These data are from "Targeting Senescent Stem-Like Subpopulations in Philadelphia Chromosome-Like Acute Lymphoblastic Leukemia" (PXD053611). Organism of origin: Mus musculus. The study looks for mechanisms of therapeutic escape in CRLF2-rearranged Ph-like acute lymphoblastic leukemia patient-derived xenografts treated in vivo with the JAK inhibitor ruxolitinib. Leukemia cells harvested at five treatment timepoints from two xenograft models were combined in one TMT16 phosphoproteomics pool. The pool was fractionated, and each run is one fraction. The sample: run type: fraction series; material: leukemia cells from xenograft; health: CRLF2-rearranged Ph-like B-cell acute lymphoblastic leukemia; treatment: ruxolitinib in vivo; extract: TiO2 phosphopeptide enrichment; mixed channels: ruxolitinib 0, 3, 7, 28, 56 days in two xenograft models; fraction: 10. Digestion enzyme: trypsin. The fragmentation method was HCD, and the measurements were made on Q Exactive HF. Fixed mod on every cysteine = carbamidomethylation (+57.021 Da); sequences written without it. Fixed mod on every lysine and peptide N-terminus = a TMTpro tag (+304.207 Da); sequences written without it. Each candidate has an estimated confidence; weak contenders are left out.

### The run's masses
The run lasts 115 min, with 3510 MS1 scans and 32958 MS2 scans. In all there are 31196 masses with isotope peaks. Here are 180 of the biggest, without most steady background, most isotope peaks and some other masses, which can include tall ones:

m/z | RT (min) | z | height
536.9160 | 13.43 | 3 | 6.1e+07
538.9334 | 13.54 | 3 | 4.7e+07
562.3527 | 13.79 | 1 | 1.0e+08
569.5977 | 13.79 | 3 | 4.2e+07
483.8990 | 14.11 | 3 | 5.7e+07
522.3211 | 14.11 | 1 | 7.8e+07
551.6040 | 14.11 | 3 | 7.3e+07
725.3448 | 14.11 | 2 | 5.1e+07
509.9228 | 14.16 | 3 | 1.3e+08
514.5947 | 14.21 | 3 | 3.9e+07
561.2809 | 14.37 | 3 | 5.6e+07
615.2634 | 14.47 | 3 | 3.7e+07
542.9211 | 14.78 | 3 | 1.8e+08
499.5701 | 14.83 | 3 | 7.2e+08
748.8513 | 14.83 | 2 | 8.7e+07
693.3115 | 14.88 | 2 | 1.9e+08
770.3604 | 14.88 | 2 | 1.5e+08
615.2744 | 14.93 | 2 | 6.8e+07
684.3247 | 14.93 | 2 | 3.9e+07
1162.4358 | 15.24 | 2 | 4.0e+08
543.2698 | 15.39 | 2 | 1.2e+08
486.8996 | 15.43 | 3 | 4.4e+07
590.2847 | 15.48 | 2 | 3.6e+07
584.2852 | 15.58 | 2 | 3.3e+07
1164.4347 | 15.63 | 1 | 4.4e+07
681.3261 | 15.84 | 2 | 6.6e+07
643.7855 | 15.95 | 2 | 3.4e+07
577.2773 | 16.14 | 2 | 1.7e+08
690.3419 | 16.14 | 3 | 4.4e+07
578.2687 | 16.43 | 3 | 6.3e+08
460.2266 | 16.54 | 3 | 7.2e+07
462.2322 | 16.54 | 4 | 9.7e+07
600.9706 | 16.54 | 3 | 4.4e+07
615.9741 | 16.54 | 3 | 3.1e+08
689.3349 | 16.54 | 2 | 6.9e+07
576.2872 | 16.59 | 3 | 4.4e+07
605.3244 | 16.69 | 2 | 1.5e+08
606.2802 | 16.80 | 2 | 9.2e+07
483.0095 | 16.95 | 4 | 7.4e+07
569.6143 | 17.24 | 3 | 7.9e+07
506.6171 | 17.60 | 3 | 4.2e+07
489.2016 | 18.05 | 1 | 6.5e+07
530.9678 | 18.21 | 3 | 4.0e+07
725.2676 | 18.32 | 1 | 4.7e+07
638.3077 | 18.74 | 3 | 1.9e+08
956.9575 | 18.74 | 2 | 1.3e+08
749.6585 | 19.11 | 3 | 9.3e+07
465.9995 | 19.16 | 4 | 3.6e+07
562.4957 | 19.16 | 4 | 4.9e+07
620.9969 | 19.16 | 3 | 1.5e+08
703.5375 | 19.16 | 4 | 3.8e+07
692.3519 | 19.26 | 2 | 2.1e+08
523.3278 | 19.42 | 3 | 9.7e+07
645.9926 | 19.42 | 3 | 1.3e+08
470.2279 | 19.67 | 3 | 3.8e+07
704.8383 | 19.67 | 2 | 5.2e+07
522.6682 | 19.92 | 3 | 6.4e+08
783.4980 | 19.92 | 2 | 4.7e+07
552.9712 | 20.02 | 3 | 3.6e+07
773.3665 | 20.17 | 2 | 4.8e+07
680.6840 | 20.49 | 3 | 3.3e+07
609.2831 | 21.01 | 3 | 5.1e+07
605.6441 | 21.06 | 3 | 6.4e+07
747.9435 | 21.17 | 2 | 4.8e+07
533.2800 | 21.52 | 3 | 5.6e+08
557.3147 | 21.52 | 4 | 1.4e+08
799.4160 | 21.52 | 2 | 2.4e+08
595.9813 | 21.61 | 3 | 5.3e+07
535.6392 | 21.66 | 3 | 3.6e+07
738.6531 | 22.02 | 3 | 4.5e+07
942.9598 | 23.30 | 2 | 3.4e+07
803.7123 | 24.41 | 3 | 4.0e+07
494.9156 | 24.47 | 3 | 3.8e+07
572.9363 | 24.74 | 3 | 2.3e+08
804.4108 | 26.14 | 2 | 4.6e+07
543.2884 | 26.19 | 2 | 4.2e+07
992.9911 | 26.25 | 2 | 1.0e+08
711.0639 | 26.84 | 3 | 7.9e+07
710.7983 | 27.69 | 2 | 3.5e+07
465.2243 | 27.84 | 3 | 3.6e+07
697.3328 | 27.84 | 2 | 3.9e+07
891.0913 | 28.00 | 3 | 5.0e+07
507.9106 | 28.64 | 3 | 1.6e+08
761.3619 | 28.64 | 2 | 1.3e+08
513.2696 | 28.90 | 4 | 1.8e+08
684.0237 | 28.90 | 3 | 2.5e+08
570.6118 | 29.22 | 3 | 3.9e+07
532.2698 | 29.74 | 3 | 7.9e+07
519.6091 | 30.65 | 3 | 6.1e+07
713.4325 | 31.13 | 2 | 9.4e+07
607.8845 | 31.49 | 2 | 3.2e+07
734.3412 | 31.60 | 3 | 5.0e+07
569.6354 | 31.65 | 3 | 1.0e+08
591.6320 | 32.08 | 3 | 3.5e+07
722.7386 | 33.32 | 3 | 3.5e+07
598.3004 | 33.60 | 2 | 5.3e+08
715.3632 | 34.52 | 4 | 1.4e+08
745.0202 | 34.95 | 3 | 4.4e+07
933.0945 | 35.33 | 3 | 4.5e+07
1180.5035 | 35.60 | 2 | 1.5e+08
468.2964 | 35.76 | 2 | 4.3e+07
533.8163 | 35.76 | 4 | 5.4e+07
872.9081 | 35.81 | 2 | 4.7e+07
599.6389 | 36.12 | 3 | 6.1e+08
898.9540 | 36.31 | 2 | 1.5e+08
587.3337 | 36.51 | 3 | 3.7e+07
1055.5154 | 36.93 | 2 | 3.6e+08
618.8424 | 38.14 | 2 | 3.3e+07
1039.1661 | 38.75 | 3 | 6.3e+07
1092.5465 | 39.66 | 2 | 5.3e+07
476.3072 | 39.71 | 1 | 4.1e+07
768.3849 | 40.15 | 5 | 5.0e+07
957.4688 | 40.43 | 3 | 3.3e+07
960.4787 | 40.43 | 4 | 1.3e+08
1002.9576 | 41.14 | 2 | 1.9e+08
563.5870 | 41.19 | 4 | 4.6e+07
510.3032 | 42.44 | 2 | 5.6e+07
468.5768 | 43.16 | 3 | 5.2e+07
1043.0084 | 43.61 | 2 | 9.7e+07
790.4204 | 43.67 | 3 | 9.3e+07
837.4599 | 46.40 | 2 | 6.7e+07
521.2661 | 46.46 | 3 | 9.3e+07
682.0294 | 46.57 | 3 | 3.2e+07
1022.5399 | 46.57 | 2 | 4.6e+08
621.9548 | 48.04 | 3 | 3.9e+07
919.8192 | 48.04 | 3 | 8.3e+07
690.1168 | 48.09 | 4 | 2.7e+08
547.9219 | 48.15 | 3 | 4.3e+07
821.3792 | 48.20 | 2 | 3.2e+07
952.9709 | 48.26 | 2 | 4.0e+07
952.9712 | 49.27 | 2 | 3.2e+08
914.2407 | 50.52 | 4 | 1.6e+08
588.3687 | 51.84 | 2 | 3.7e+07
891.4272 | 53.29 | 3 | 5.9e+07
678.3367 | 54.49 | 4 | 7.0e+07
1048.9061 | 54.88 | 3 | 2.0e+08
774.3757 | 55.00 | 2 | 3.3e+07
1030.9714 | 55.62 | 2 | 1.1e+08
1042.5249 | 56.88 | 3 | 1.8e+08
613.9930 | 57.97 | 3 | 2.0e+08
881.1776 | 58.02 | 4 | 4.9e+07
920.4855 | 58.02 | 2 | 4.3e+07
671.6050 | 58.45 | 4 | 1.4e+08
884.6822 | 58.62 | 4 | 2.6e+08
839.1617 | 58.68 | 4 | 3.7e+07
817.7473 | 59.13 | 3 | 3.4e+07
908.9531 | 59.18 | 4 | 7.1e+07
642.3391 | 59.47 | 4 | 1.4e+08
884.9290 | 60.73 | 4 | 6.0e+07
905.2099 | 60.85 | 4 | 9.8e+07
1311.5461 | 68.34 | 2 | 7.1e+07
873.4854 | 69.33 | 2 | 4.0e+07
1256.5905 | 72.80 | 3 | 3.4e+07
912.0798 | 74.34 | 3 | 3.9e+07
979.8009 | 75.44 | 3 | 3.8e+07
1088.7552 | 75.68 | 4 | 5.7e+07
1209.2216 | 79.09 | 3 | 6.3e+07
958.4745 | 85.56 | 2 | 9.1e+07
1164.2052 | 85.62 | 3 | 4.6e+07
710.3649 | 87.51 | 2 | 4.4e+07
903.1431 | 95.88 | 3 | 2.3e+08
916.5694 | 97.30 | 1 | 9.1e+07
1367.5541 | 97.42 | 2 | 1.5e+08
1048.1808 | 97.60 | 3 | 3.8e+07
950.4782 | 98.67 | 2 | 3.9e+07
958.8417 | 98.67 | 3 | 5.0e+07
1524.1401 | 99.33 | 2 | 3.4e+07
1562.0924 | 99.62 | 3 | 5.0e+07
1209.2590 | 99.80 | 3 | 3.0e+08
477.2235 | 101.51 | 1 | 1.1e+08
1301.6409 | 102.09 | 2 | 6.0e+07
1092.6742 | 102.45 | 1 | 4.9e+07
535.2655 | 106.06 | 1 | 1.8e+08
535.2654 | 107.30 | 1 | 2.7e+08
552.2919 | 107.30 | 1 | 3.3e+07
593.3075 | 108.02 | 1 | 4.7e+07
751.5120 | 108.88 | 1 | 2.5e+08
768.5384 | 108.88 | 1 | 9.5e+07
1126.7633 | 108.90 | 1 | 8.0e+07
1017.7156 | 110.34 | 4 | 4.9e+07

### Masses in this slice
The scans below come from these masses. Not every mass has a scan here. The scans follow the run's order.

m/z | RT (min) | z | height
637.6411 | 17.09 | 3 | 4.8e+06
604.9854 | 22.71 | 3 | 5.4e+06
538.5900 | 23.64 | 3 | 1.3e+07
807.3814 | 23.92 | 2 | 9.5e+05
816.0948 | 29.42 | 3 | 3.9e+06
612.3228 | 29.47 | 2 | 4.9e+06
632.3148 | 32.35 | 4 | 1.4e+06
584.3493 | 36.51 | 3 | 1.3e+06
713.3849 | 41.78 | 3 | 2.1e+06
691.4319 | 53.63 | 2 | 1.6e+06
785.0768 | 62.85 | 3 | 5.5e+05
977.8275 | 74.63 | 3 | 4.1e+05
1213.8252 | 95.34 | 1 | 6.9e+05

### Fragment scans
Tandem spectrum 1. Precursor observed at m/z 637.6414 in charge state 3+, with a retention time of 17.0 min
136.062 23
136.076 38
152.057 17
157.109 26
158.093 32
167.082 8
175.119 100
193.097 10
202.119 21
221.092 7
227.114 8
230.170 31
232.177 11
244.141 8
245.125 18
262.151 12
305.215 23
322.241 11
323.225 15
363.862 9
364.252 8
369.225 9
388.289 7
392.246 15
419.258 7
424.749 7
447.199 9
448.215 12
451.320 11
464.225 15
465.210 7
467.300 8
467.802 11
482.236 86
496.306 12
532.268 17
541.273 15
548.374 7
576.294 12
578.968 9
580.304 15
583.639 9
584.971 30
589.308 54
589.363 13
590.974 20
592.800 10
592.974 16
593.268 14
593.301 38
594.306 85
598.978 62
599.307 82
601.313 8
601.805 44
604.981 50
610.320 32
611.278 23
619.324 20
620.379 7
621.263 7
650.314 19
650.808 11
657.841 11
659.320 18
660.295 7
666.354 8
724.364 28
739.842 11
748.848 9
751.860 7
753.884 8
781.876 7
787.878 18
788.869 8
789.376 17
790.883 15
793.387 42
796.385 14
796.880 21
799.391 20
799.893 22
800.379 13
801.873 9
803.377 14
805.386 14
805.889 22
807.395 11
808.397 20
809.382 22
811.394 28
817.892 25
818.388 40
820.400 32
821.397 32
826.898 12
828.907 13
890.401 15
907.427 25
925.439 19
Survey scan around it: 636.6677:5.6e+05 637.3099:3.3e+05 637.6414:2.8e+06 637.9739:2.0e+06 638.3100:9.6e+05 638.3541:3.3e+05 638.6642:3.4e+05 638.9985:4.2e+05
Rank 1: SSDRRNS(ph)LEGYSR [0.55]; alternatively SS(ph)DRRNSLEGYSR [0.40]
Marked peaks (first sequence): y1 at 175.119; y4 at 482.236; b3 at 594.306; prec-98(3+) at 604.981; y7-98 at 793.387; immonium Y at 136.076; y10-98(2+) at 610.320; y1-17 at 158.093; y6 at 724.364; y1-18 at 157.109; y8-98 at 907.427; tag ion at 305.215; y5 at 611.278; y2-17 at 245.125; y9-98(2+) at 532.268; b1 at 392.246; y4-18 at 464.225; y5-18 at 593.268; y2 at 262.151; b3-18 at 576.294; b9-98(2+) at 666.354; a1 at 364.252; y2-18 at 244.141; y4-17 at 465.210

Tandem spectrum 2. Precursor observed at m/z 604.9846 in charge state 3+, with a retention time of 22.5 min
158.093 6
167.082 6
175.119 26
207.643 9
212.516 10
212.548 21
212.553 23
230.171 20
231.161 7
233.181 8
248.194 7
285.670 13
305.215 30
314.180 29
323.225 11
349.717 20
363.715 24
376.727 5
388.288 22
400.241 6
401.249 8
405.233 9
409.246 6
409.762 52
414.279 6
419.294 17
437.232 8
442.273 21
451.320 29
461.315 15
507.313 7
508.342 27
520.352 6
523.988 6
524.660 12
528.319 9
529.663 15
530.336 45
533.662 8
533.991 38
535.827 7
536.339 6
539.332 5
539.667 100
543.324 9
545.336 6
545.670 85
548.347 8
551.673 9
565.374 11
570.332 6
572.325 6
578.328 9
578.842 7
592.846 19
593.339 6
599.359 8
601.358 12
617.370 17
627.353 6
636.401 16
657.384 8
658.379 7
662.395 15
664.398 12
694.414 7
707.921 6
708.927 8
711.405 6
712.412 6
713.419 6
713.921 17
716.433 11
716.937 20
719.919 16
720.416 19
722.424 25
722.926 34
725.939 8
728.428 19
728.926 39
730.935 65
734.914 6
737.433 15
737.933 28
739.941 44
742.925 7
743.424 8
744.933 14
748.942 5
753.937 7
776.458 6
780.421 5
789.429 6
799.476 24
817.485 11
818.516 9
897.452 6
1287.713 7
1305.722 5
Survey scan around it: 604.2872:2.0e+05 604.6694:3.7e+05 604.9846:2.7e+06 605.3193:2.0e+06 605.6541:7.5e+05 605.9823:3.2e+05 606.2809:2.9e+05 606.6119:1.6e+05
Rank 1: RSS(ph)LS(ph)PGRGK [0.75]; alternatively RS(ph)SLS(ph)PGRGK [0.10]
Marked peaks (first sequence): y5(2+) at 409.762; b2-18 at 530.336; tag ion at 305.215; y1 at 451.320; y2 at 508.342; b3-98 at 617.370; b1 at 461.315; y5 at 818.516; y5-17(2+) at 401.249; b2 at 548.347; b1(2+) at 231.161; prec-98(3+) at 572.325; b5-98 at 897.452; a2 at 520.352

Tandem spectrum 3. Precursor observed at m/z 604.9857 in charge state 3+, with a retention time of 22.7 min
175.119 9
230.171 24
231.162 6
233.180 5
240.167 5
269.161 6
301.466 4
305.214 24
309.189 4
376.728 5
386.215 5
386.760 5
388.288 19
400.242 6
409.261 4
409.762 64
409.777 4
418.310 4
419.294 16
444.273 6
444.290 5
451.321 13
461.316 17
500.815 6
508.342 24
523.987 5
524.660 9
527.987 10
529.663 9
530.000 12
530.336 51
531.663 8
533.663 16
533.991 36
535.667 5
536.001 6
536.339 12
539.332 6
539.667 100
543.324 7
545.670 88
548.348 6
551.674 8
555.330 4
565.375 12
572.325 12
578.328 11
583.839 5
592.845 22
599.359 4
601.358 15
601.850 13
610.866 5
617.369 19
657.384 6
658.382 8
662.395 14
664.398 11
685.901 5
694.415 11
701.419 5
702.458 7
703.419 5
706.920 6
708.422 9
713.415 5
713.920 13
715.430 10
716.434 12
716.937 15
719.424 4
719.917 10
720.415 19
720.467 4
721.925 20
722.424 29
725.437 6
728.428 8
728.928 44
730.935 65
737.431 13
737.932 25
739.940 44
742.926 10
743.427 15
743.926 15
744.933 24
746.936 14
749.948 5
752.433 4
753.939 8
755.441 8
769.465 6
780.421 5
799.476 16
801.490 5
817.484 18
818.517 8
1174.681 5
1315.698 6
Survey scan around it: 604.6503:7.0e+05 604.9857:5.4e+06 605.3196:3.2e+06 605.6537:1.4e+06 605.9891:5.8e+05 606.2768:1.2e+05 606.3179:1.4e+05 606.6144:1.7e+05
Rank 1: RSS(ph)LS(ph)PGRGK [0.90]; alternatively RS(ph)SLS(ph)PGRGK [0.05]
Marked peaks (first sequence): y5(2+) at 409.762; b2-18 at 530.336; y2 at 508.342; tag ion at 305.214; b3-98 at 617.369; b1 at 461.316; y1 at 451.321; prec-98(3+) at 572.325; y5 at 818.517; y7-98(2+) at 500.815; y6-98(2+) at 444.273; b2 at 548.348; b1(2+) at 231.162; y5-17 at 801.490; b3-98(2+) at 309.189

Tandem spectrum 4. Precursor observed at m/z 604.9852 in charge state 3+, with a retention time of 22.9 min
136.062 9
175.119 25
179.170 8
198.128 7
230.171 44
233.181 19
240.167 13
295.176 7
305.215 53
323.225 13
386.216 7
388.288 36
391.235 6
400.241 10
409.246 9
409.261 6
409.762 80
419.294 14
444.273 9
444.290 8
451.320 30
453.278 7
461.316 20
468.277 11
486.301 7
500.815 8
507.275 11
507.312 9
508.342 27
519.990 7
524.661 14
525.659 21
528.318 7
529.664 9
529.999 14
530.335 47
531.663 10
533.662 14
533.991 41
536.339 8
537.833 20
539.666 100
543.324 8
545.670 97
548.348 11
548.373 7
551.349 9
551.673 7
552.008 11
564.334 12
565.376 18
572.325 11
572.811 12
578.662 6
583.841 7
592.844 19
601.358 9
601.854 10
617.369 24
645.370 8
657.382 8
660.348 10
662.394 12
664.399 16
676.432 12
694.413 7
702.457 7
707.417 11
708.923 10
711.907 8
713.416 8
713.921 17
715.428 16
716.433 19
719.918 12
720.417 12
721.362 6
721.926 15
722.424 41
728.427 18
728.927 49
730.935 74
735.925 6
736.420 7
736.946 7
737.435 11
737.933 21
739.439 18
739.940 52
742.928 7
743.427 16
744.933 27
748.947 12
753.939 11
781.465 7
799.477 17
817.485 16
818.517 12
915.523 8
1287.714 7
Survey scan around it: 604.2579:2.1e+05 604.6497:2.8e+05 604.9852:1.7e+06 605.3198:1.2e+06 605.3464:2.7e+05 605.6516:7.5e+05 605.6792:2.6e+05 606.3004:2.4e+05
The same precursor as scan 3 and at about the same time. The peaks in common include scan 3's b1, b2, y1, y2, y5 and y5(2+).
Rank 1: RSS(ph)LS(ph)PGRGK [0.90]; alternatively RS(ph)SLS(ph)PGRGK [0.05]
Marked peaks (first sequence): y5(2+) at 409.762; tag ion at 305.215; b2-18 at 530.335; y1 at 451.320; y2 at 508.342; b3-98 at 617.369; b1 at 461.316; y5 at 818.517; prec-98(3+) at 572.325; b2 at 548.348; y6-98(2+) at 444.273; y7-98(2+) at 500.815

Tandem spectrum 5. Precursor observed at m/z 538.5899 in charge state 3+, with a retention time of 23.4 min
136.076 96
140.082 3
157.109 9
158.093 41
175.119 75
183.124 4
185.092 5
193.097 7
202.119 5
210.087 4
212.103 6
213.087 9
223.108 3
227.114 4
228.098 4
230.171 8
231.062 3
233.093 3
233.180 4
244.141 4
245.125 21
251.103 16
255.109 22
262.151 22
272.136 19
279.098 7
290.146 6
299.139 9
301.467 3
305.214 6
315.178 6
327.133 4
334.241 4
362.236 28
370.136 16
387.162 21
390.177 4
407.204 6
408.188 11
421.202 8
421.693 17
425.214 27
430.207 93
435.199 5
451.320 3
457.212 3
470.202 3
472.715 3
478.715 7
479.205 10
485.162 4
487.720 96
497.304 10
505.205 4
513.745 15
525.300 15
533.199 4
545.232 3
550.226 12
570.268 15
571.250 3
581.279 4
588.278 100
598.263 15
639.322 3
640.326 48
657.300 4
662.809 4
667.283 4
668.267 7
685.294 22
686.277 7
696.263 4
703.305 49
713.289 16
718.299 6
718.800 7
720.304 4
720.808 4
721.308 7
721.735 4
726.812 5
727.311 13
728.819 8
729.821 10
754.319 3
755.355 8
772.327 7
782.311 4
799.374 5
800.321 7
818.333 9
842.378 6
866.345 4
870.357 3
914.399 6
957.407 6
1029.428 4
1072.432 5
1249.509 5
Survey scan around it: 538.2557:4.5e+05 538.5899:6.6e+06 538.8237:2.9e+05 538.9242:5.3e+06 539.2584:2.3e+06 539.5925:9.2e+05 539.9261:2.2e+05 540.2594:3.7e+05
Rank 1: GYDDRDYYSR [0.99]
Marked peaks: y4 at 588.278; y7(2+) at 487.720; immonium Y at 136.076; y6(2+) at 430.207; y1 at 175.119; y5 at 703.305; b3 at 640.326; y1-17 at 158.093; b1 at 362.236; y3 at 425.214; y5-18 at 685.294; y2 at 262.151; y2-17 at 245.125; internal DDR at 387.162; internal DR at 272.136; y6-17(2+) at 421.693; internal YS at 251.103; b6(2+) at 513.745; y4-18 at 570.268; b2 at 525.300; internal RDYY at 598.263; internal YDDR at 550.226; y3-17 at 408.188; a2 at 497.304; y7-17(2+) at 479.205; internal YY-28 at 299.139; y1-18 at 157.109; b4 at 755.355; y6-18(2+) at 421.202; y5-17 at 686.277; internal YD at 279.098; y7-18(2+) at 478.715; y6-17 at 842.378; y7-17 at 957.407; tag ion at 305.214; y3-18 at 407.204; y8-17 at 1072.432; internal RDY at 435.199; y2-18 at 244.141; internal YY at 327.133; a1 at 334.241; internal YS-18 at 233.093; y4-17 at 571.250; internal DD at 231.062; y8(2+) at 545.232; internal YS-28 at 223.108

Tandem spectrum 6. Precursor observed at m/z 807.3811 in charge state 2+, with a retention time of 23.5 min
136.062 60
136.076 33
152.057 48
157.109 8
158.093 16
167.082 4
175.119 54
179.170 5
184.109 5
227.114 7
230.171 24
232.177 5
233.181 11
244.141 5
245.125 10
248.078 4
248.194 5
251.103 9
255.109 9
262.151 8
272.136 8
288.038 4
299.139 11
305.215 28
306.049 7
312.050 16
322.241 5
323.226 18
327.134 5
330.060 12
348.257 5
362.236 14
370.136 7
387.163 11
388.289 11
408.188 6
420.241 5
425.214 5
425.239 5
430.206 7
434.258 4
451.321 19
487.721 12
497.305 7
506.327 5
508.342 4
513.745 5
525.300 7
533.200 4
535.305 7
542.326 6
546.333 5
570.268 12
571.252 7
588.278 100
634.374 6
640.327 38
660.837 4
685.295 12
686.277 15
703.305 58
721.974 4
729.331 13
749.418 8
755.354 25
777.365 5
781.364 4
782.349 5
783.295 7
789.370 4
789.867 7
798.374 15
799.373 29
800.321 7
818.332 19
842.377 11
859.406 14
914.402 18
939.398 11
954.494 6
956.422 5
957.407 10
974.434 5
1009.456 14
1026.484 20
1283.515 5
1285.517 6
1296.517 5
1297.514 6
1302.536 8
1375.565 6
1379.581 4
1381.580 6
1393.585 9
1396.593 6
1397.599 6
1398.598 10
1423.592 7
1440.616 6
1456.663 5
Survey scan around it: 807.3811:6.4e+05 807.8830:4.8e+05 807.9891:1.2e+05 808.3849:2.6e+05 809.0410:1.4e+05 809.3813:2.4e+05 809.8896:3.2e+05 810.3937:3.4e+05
Same neutral mass as scan 5, in a different charge state and at about the same time. Shared peaks include scan 5's b6(2+), y1, y2, y3, y4, y5, y6(2+) and y7(2+).
Rank 1: GYDDRDYYSR [0.99]
Marked peaks: y4 at 588.278; y5 at 703.305; y1 at 175.119; b3 at 640.327; immonium Y at 136.076; tag ion at 305.215; b4 at 755.354; b6 at 1026.484; y1-17 at 158.093; y5-17 at 686.277; prec-18(2+) at 798.374; b1 at 362.236; y6 at 859.406; b6-17 at 1009.456; y5-18 at 685.295; y7(2+) at 487.721; y4-18 at 570.268; internal YY-28 at 299.139; internal DDR at 387.163; y6-17 at 842.377; y7-17 at 957.407; y2-17 at 245.125; internal YS at 251.103; y1-18 at 157.109; y2 at 262.151; internal DR at 272.136; y6(2+) at 430.206; y4-17 at 571.252; a2 at 497.305; b2 at 525.300; y3-17 at 408.188; y3 at 425.214; y7-18 at 956.422; y2-18 at 244.141; y7 at 974.434; b6(2+) at 513.745; internal YY at 327.134

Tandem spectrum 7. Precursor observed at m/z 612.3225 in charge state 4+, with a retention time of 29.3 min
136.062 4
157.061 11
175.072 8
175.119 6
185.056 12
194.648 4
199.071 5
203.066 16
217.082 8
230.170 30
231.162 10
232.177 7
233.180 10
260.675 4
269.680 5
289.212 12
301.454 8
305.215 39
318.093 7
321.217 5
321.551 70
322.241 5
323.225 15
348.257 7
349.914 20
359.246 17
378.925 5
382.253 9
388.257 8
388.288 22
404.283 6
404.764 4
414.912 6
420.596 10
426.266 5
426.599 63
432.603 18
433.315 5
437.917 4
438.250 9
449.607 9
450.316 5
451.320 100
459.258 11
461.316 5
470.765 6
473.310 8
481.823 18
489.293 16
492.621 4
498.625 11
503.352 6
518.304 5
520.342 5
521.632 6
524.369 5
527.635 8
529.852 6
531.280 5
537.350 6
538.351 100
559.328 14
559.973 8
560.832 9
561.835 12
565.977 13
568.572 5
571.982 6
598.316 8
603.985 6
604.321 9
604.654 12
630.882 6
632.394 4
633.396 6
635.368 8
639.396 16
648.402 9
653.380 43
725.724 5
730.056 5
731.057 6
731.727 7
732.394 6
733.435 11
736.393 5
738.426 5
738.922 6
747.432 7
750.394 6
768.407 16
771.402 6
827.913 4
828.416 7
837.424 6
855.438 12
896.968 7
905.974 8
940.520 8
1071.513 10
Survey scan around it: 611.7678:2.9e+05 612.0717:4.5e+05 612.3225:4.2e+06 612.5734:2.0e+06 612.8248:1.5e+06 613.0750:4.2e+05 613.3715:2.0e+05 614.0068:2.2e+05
Rank 1: RKS(ph)LSDSESDDSK [0.90]; alternatively RKSLS(ph)DSESDDSK [0.05]
Marked peaks (first sequence): y2 at 538.351; y1 at 451.320; y3 at 653.380; tag ion at 305.215; b3-98(2+) at 481.823; y4 at 768.407; b6-98(2+) at 639.396; y5 at 855.438; b6(3+) at 459.258; y7 at 1071.513; b1(2+) at 231.162; b11-98(2+) at 905.974; y3-18 at 635.368; internal SDD at 318.093; b8-98(2+) at 747.432; y5-18 at 837.424; y4-18 at 750.394; y2-18 at 520.342; b8(3+) at 531.280; b1 at 461.316; y2(2+) at 269.680; y2-18(2+) at 260.675

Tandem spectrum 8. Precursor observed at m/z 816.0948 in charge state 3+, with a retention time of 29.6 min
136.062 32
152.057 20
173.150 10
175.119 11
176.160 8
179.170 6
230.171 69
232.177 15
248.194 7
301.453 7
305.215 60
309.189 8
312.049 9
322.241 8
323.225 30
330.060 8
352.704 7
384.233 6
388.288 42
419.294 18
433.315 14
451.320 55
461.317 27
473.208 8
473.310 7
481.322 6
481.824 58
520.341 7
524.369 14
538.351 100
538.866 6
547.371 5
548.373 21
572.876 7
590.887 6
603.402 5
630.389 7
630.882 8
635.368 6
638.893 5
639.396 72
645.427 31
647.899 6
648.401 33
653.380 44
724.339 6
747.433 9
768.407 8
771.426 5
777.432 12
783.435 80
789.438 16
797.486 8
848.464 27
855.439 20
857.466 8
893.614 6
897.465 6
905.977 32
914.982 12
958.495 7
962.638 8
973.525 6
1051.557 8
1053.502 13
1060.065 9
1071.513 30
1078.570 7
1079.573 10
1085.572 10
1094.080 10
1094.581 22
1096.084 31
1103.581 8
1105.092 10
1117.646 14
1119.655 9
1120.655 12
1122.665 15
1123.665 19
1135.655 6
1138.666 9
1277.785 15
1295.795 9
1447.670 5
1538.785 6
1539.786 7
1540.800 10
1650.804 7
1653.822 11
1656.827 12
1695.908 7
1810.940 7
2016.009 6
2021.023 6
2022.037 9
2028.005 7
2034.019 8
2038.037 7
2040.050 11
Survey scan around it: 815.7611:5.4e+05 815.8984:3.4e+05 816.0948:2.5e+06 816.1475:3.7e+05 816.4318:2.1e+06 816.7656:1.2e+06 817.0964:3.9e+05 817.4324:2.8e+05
The same neutral mass as scan 7, at another charge and at about the same time. A modification may sit on another residue here, which would move the fragments between the two sites. Recurring here: that scan's b1, y1, y2, y3, y4 and y5.
Rank 1: RKSLSDS(ph)ESDDSK [0.75]; alternatively RKS(ph)LSDSESDDSK [0.20]; alternatively RKSLS(ph)DSESDDSK [0.05]
Marked peaks (first sequence): y2 at 538.351; prec-98(3+) at 783.435; b6-18(2+) at 639.396; tag ion at 305.215; b3-18(2+) at 481.824; y1 at 451.320; y3 at 653.380; b6(2+) at 648.401; b11-98(2+) at 905.977; b10-98(2+) at 848.464; b1 at 461.317; y5 at 855.439; b6-18 at 1277.785; y7-98 at 1053.502; b8-98(2+) at 747.433; b6 at 1295.795; y4 at 768.407; b3-18 at 962.638; b10-98 at 1695.908; b11-98 at 1810.940; y2-18 at 520.341; b2 at 893.614; b5(2+) at 590.887; y3-18 at 635.368; b4(2+) at 547.371

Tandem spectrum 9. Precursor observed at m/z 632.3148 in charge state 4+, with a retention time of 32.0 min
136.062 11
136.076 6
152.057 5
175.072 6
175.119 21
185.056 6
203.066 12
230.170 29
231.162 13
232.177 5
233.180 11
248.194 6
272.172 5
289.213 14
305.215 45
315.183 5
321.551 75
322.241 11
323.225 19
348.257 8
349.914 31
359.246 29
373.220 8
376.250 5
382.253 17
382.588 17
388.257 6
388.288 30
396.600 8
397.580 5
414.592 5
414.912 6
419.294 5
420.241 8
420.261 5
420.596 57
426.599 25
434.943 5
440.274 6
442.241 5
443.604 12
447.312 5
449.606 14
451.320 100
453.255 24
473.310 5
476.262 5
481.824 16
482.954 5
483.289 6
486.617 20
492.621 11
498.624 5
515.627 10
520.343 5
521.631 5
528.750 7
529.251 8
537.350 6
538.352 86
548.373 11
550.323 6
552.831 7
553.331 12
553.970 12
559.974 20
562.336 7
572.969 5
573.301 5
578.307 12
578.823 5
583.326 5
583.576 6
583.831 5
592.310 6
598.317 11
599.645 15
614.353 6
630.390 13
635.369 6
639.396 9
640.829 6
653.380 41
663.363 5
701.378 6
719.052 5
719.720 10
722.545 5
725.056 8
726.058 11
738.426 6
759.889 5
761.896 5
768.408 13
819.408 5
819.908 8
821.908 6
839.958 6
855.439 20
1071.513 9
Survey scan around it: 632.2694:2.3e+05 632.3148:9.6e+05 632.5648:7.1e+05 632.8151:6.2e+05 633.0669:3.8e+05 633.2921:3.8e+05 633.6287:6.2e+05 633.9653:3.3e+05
Against scan 7, the neutral mass is about 79.97 Da heavier. Shared peaks include that scan's b1(2+), y1, y2, y3, y4 and y5.
Rank 1: RKS(ph)LSDS(ph)ESDDSK [0.65]; alternatively RKS(ph)LS(ph)DSESDDSK [0.20]; alternatively RKSLS(ph)DS(ph)ESDDSK [0.10]
Marked peaks (first sequence): y1 at 451.320; y2 at 538.352; tag ion at 305.215; y3 at 653.380; y5 at 855.439; b3-98(2+) at 481.824; y4 at 768.408; b1(2+) at 231.162; b6-98(2+) at 639.396; y3-18 at 635.369; b2(2+) at 447.312; y2-18 at 520.343

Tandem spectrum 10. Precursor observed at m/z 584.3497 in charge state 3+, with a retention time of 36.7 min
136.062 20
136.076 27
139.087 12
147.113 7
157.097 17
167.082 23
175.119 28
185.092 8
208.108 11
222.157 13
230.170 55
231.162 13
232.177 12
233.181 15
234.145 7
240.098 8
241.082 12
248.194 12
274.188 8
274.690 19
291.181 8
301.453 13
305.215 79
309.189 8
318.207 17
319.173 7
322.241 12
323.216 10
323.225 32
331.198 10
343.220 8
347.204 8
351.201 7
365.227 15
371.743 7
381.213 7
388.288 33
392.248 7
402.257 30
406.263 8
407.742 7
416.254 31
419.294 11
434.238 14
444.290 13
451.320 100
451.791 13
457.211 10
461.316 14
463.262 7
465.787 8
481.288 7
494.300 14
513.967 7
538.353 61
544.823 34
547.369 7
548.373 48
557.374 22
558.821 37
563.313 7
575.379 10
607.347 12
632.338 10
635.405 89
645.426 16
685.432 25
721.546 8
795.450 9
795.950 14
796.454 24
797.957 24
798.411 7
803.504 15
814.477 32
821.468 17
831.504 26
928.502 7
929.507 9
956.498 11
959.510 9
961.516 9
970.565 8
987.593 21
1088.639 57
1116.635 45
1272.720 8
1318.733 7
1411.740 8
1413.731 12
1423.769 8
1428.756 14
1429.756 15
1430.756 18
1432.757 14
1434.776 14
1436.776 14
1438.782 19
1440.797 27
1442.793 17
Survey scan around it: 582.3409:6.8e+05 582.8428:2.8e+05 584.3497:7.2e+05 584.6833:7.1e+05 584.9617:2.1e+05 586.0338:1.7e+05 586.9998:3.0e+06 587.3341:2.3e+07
Rank 1: RIQEVGEPSK [0.99]
Marked peaks: y1 at 451.320; y3 at 635.405; tag ion at 305.215; y2 at 538.353; a7 at 1088.639; b7 at 1116.635; b7(2+) at 558.821; b4-17 at 814.477; b4(2+) at 416.254; b4 at 831.504; b3-17 at 685.432; b2-17 at 557.374; b6 at 987.593; y5 at 821.468; y3(2+) at 318.207; a4 at 803.504; b6(2+) at 494.300; b1 at 461.316; b1(2+) at 231.162; b8(2+) at 607.347; b6-17 at 970.565; b3-17(2+) at 343.220; b5(2+) at 465.787; y9-18 at 1272.720; b4-17(2+) at 407.742

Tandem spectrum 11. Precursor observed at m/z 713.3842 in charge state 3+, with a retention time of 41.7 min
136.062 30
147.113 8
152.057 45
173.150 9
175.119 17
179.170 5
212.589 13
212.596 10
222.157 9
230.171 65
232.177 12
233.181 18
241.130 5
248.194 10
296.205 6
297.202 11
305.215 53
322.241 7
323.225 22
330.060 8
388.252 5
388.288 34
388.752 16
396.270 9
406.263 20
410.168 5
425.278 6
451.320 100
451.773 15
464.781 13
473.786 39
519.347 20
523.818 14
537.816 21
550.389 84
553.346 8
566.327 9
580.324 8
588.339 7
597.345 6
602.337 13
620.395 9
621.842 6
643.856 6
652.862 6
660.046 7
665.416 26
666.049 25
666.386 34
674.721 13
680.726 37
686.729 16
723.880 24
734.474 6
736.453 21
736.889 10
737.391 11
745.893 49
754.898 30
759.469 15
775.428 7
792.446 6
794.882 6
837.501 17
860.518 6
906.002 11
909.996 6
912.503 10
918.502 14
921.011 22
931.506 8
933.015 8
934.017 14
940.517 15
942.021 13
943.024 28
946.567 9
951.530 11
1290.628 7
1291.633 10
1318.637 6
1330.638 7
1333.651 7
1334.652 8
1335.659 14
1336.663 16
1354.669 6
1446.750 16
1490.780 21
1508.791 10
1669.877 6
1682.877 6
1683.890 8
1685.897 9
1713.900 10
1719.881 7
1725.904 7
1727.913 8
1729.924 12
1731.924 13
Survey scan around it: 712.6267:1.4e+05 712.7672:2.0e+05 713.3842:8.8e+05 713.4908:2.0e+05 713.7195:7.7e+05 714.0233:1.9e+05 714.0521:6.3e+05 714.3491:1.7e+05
Rank 1: TLTRTS(ph)QETADVK [0.95]
Marked peaks: y1 at 451.320; y2 at 550.389; tag ion at 305.215; b11-98(2+) at 745.893; b6-98(2+) at 473.786; prec-98(3+) at 680.726; y3 at 665.416; b11-98 at 1490.780; y4 at 736.453; b7-98(2+) at 537.816; b2 at 519.347; b1 at 406.263; y5 at 837.501; b4(2+) at 388.752; b4-17 at 759.469; b8-98(2+) at 602.337; b6-98 at 946.567; b3 at 620.395; b5-17 at 860.518; b9-98(2+) at 652.862; b11(2+) at 794.882

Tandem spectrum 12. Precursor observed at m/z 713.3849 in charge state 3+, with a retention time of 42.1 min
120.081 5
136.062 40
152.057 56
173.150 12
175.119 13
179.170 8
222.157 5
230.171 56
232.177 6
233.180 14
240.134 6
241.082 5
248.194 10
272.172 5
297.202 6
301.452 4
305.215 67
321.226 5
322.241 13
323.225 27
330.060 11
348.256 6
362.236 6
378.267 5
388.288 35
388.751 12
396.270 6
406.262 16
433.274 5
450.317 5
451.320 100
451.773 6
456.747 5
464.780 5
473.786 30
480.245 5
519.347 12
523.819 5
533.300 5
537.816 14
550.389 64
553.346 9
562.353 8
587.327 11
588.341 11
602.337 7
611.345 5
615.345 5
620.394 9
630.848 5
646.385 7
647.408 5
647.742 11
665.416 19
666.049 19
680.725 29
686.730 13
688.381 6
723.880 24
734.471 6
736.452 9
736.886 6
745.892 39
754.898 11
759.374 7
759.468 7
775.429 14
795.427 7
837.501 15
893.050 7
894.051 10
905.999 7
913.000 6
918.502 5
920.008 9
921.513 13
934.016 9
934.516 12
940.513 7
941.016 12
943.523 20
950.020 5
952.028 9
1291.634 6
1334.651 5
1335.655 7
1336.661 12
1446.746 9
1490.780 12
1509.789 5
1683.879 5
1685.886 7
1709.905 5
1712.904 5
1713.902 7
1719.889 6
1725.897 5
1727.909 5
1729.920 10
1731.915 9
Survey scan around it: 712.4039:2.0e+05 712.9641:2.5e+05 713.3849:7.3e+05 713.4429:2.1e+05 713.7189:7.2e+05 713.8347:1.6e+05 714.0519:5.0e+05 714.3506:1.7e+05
The same precursor as scan 11 and at about the same time. Recurring here: that scan's b2, b3, b4(2+), y1, y2, y3, y4 and y5.
Rank 1: TLTRTS(ph)QETADVK [0.75]; alternatively TLTRT(ph)SQETADVK [0.20]
Marked peaks (first sequence): y1 at 451.320; tag ion at 305.215; y2 at 550.389; b11-98(2+) at 745.892; b6-98(2+) at 473.786; prec-98(3+) at 680.725; y3 at 665.416; b1 at 406.262; y5 at 837.501; b7-98(2+) at 537.816; b2 at 519.347; b4(2+) at 388.751; b11-98 at 1490.780; b3 at 620.394; y4 at 736.452; b4-17 at 759.468; b12-98(2+) at 795.427; b8-98(2+) at 602.337; b10-98(2+) at 688.381; a1 at 378.267; y3-18 at 647.408

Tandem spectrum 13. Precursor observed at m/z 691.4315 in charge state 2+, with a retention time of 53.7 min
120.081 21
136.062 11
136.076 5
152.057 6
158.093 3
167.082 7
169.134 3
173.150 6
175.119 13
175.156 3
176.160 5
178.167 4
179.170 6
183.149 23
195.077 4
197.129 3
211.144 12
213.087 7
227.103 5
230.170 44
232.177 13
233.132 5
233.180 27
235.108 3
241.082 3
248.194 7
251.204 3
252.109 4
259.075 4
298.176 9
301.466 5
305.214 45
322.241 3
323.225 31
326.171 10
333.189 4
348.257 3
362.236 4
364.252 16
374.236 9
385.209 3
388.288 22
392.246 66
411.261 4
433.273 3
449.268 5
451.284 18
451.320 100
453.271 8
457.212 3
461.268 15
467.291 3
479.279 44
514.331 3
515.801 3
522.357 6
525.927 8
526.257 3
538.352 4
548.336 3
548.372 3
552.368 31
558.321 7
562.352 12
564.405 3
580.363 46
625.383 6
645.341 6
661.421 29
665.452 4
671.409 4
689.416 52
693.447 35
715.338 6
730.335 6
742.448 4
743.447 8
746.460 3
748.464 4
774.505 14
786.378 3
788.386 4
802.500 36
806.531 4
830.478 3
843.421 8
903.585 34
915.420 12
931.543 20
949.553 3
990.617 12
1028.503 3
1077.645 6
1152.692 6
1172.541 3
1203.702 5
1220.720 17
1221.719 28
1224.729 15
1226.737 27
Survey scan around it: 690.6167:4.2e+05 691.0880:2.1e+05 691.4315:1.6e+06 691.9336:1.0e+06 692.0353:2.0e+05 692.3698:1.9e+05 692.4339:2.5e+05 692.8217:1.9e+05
Rank 1: SSPLIEK [0.99]
Marked peaks: y1 at 451.320; b1 at 392.246; b4 at 689.416; y2 at 580.363; tag ion at 305.214; b2 at 479.279; b5 at 802.500; y3 at 693.447; y5 at 903.585; a4 at 661.421; internal PL-28 at 183.149; b6 at 931.543; a2 at 451.284; a1 at 364.252; b2-18 at 461.268; a5 at 774.505; y6 at 990.617; y2-18 at 562.352; internal PL at 211.144; internal SPL at 298.176; internal PLIE at 453.271; b3-18 at 558.321; y4 at 806.531; b4-18 at 671.409; internal SPLI at 411.261; a3 at 548.336

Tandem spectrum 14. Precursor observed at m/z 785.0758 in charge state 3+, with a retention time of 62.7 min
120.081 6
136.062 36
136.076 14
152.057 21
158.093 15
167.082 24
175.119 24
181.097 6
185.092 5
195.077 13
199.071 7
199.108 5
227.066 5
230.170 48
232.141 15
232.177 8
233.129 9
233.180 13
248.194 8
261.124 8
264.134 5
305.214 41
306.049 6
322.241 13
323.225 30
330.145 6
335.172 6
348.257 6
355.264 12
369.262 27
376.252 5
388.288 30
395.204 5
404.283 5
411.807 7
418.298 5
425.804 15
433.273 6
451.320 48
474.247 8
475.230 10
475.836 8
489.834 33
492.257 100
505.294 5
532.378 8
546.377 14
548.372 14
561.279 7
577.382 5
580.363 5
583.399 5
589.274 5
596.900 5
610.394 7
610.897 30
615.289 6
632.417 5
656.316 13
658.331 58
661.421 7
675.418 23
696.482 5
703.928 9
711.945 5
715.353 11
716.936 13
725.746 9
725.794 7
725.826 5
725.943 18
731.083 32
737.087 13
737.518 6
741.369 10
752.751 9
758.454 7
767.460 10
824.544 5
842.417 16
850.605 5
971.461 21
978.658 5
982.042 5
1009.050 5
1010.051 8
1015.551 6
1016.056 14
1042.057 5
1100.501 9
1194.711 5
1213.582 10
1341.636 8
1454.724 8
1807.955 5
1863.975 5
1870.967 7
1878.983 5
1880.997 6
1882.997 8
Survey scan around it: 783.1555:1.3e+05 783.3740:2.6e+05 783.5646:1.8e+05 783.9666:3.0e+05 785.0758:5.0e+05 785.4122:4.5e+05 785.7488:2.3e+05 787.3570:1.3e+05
Rank 1: KLQLEETM(ox)PS(ph)PYGR [0.99]
Marked peaks: y4 at 492.257; y6-98 at 658.331; tag ion at 305.214; b3(2+) at 489.834; b5(2+) at 610.897; b1(2+) at 369.262; y1 at 175.119; b6(2+) at 675.418; b7(2+) at 725.943; y2 at 232.141; y1-17 at 158.093; b2(2+) at 425.804; immonium Y at 136.076; b4(2+) at 546.377; b7-18(2+) at 716.936; y4-17 at 475.230; y4-18 at 474.247; y5-98 at 561.279; b1 at 737.518; y3 at 395.204; b3 at 978.658; b2 at 850.605

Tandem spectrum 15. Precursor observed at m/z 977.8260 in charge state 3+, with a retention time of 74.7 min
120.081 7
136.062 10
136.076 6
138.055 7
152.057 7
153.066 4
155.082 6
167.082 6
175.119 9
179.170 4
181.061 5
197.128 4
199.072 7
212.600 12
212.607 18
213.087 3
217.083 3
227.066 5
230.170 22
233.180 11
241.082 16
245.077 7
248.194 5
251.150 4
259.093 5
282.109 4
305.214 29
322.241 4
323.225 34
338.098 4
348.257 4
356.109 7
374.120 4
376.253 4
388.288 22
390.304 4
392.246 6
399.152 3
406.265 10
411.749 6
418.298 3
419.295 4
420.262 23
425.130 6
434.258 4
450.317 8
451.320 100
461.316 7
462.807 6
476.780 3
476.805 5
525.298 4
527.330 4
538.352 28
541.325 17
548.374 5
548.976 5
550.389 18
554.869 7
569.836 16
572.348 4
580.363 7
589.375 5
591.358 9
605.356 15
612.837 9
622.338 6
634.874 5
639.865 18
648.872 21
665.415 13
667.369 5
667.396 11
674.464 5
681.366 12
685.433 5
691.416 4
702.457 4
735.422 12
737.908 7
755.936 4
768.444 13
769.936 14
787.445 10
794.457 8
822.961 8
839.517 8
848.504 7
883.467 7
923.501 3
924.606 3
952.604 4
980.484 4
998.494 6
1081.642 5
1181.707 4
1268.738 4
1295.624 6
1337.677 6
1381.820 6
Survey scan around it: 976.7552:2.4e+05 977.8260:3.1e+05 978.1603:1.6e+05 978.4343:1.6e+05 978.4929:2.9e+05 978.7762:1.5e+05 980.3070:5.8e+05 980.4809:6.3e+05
Rank 1: RQLHIEGASLELS(ph)DDDTESK [0.99]
Marked peaks: y1 at 451.320; tag ion at 305.214; y2 at 538.352; b4(2+) at 420.262; b9(2+) at 648.872; b9-18(2+) at 639.865; b6(2+) at 541.325; b7(2+) at 569.836; b8(2+) at 605.356; b11(2+) at 769.936; y4 at 768.444; y3 at 667.396; b4 at 839.517; y5 at 883.467; b1 at 461.316; b4-17(2+) at 411.749; y6 at 998.494; y9-98 at 1295.624; b6 at 1081.642; b5(2+) at 476.805; b3-17 at 685.433; a3 at 674.464; b2 at 589.375; b5 at 952.604; b3 at 702.457; b2-17 at 572.348; y6-18 at 980.484; a5 at 924.606

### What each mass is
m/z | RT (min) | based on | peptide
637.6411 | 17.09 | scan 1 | SSDRRNS(ph)LEGYSR (site uncertain)
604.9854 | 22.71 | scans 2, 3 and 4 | RSS(ph)LS(ph)PGRGK (site uncertain)
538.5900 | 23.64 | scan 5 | GYDDRDYYSR
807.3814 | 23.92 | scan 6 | GYDDRDYYSR
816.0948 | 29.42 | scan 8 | RKSLSDS(ph)ESDDSK (site uncertain)
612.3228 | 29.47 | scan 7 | RKS(ph)LSDSESDDSK (site uncertain)
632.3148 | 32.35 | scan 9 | RKS(ph)LSDS(ph)ESDDSK (site uncertain)
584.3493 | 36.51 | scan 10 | RIQEVGEPSK
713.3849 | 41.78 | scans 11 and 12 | TLTRTS(ph)QETADVK
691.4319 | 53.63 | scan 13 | SSPLIEK
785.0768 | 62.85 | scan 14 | KLQLEETM(ox)PS(ph)PYGR
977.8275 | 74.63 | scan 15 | RQLHIEGASLELS(ph)DDDTESK
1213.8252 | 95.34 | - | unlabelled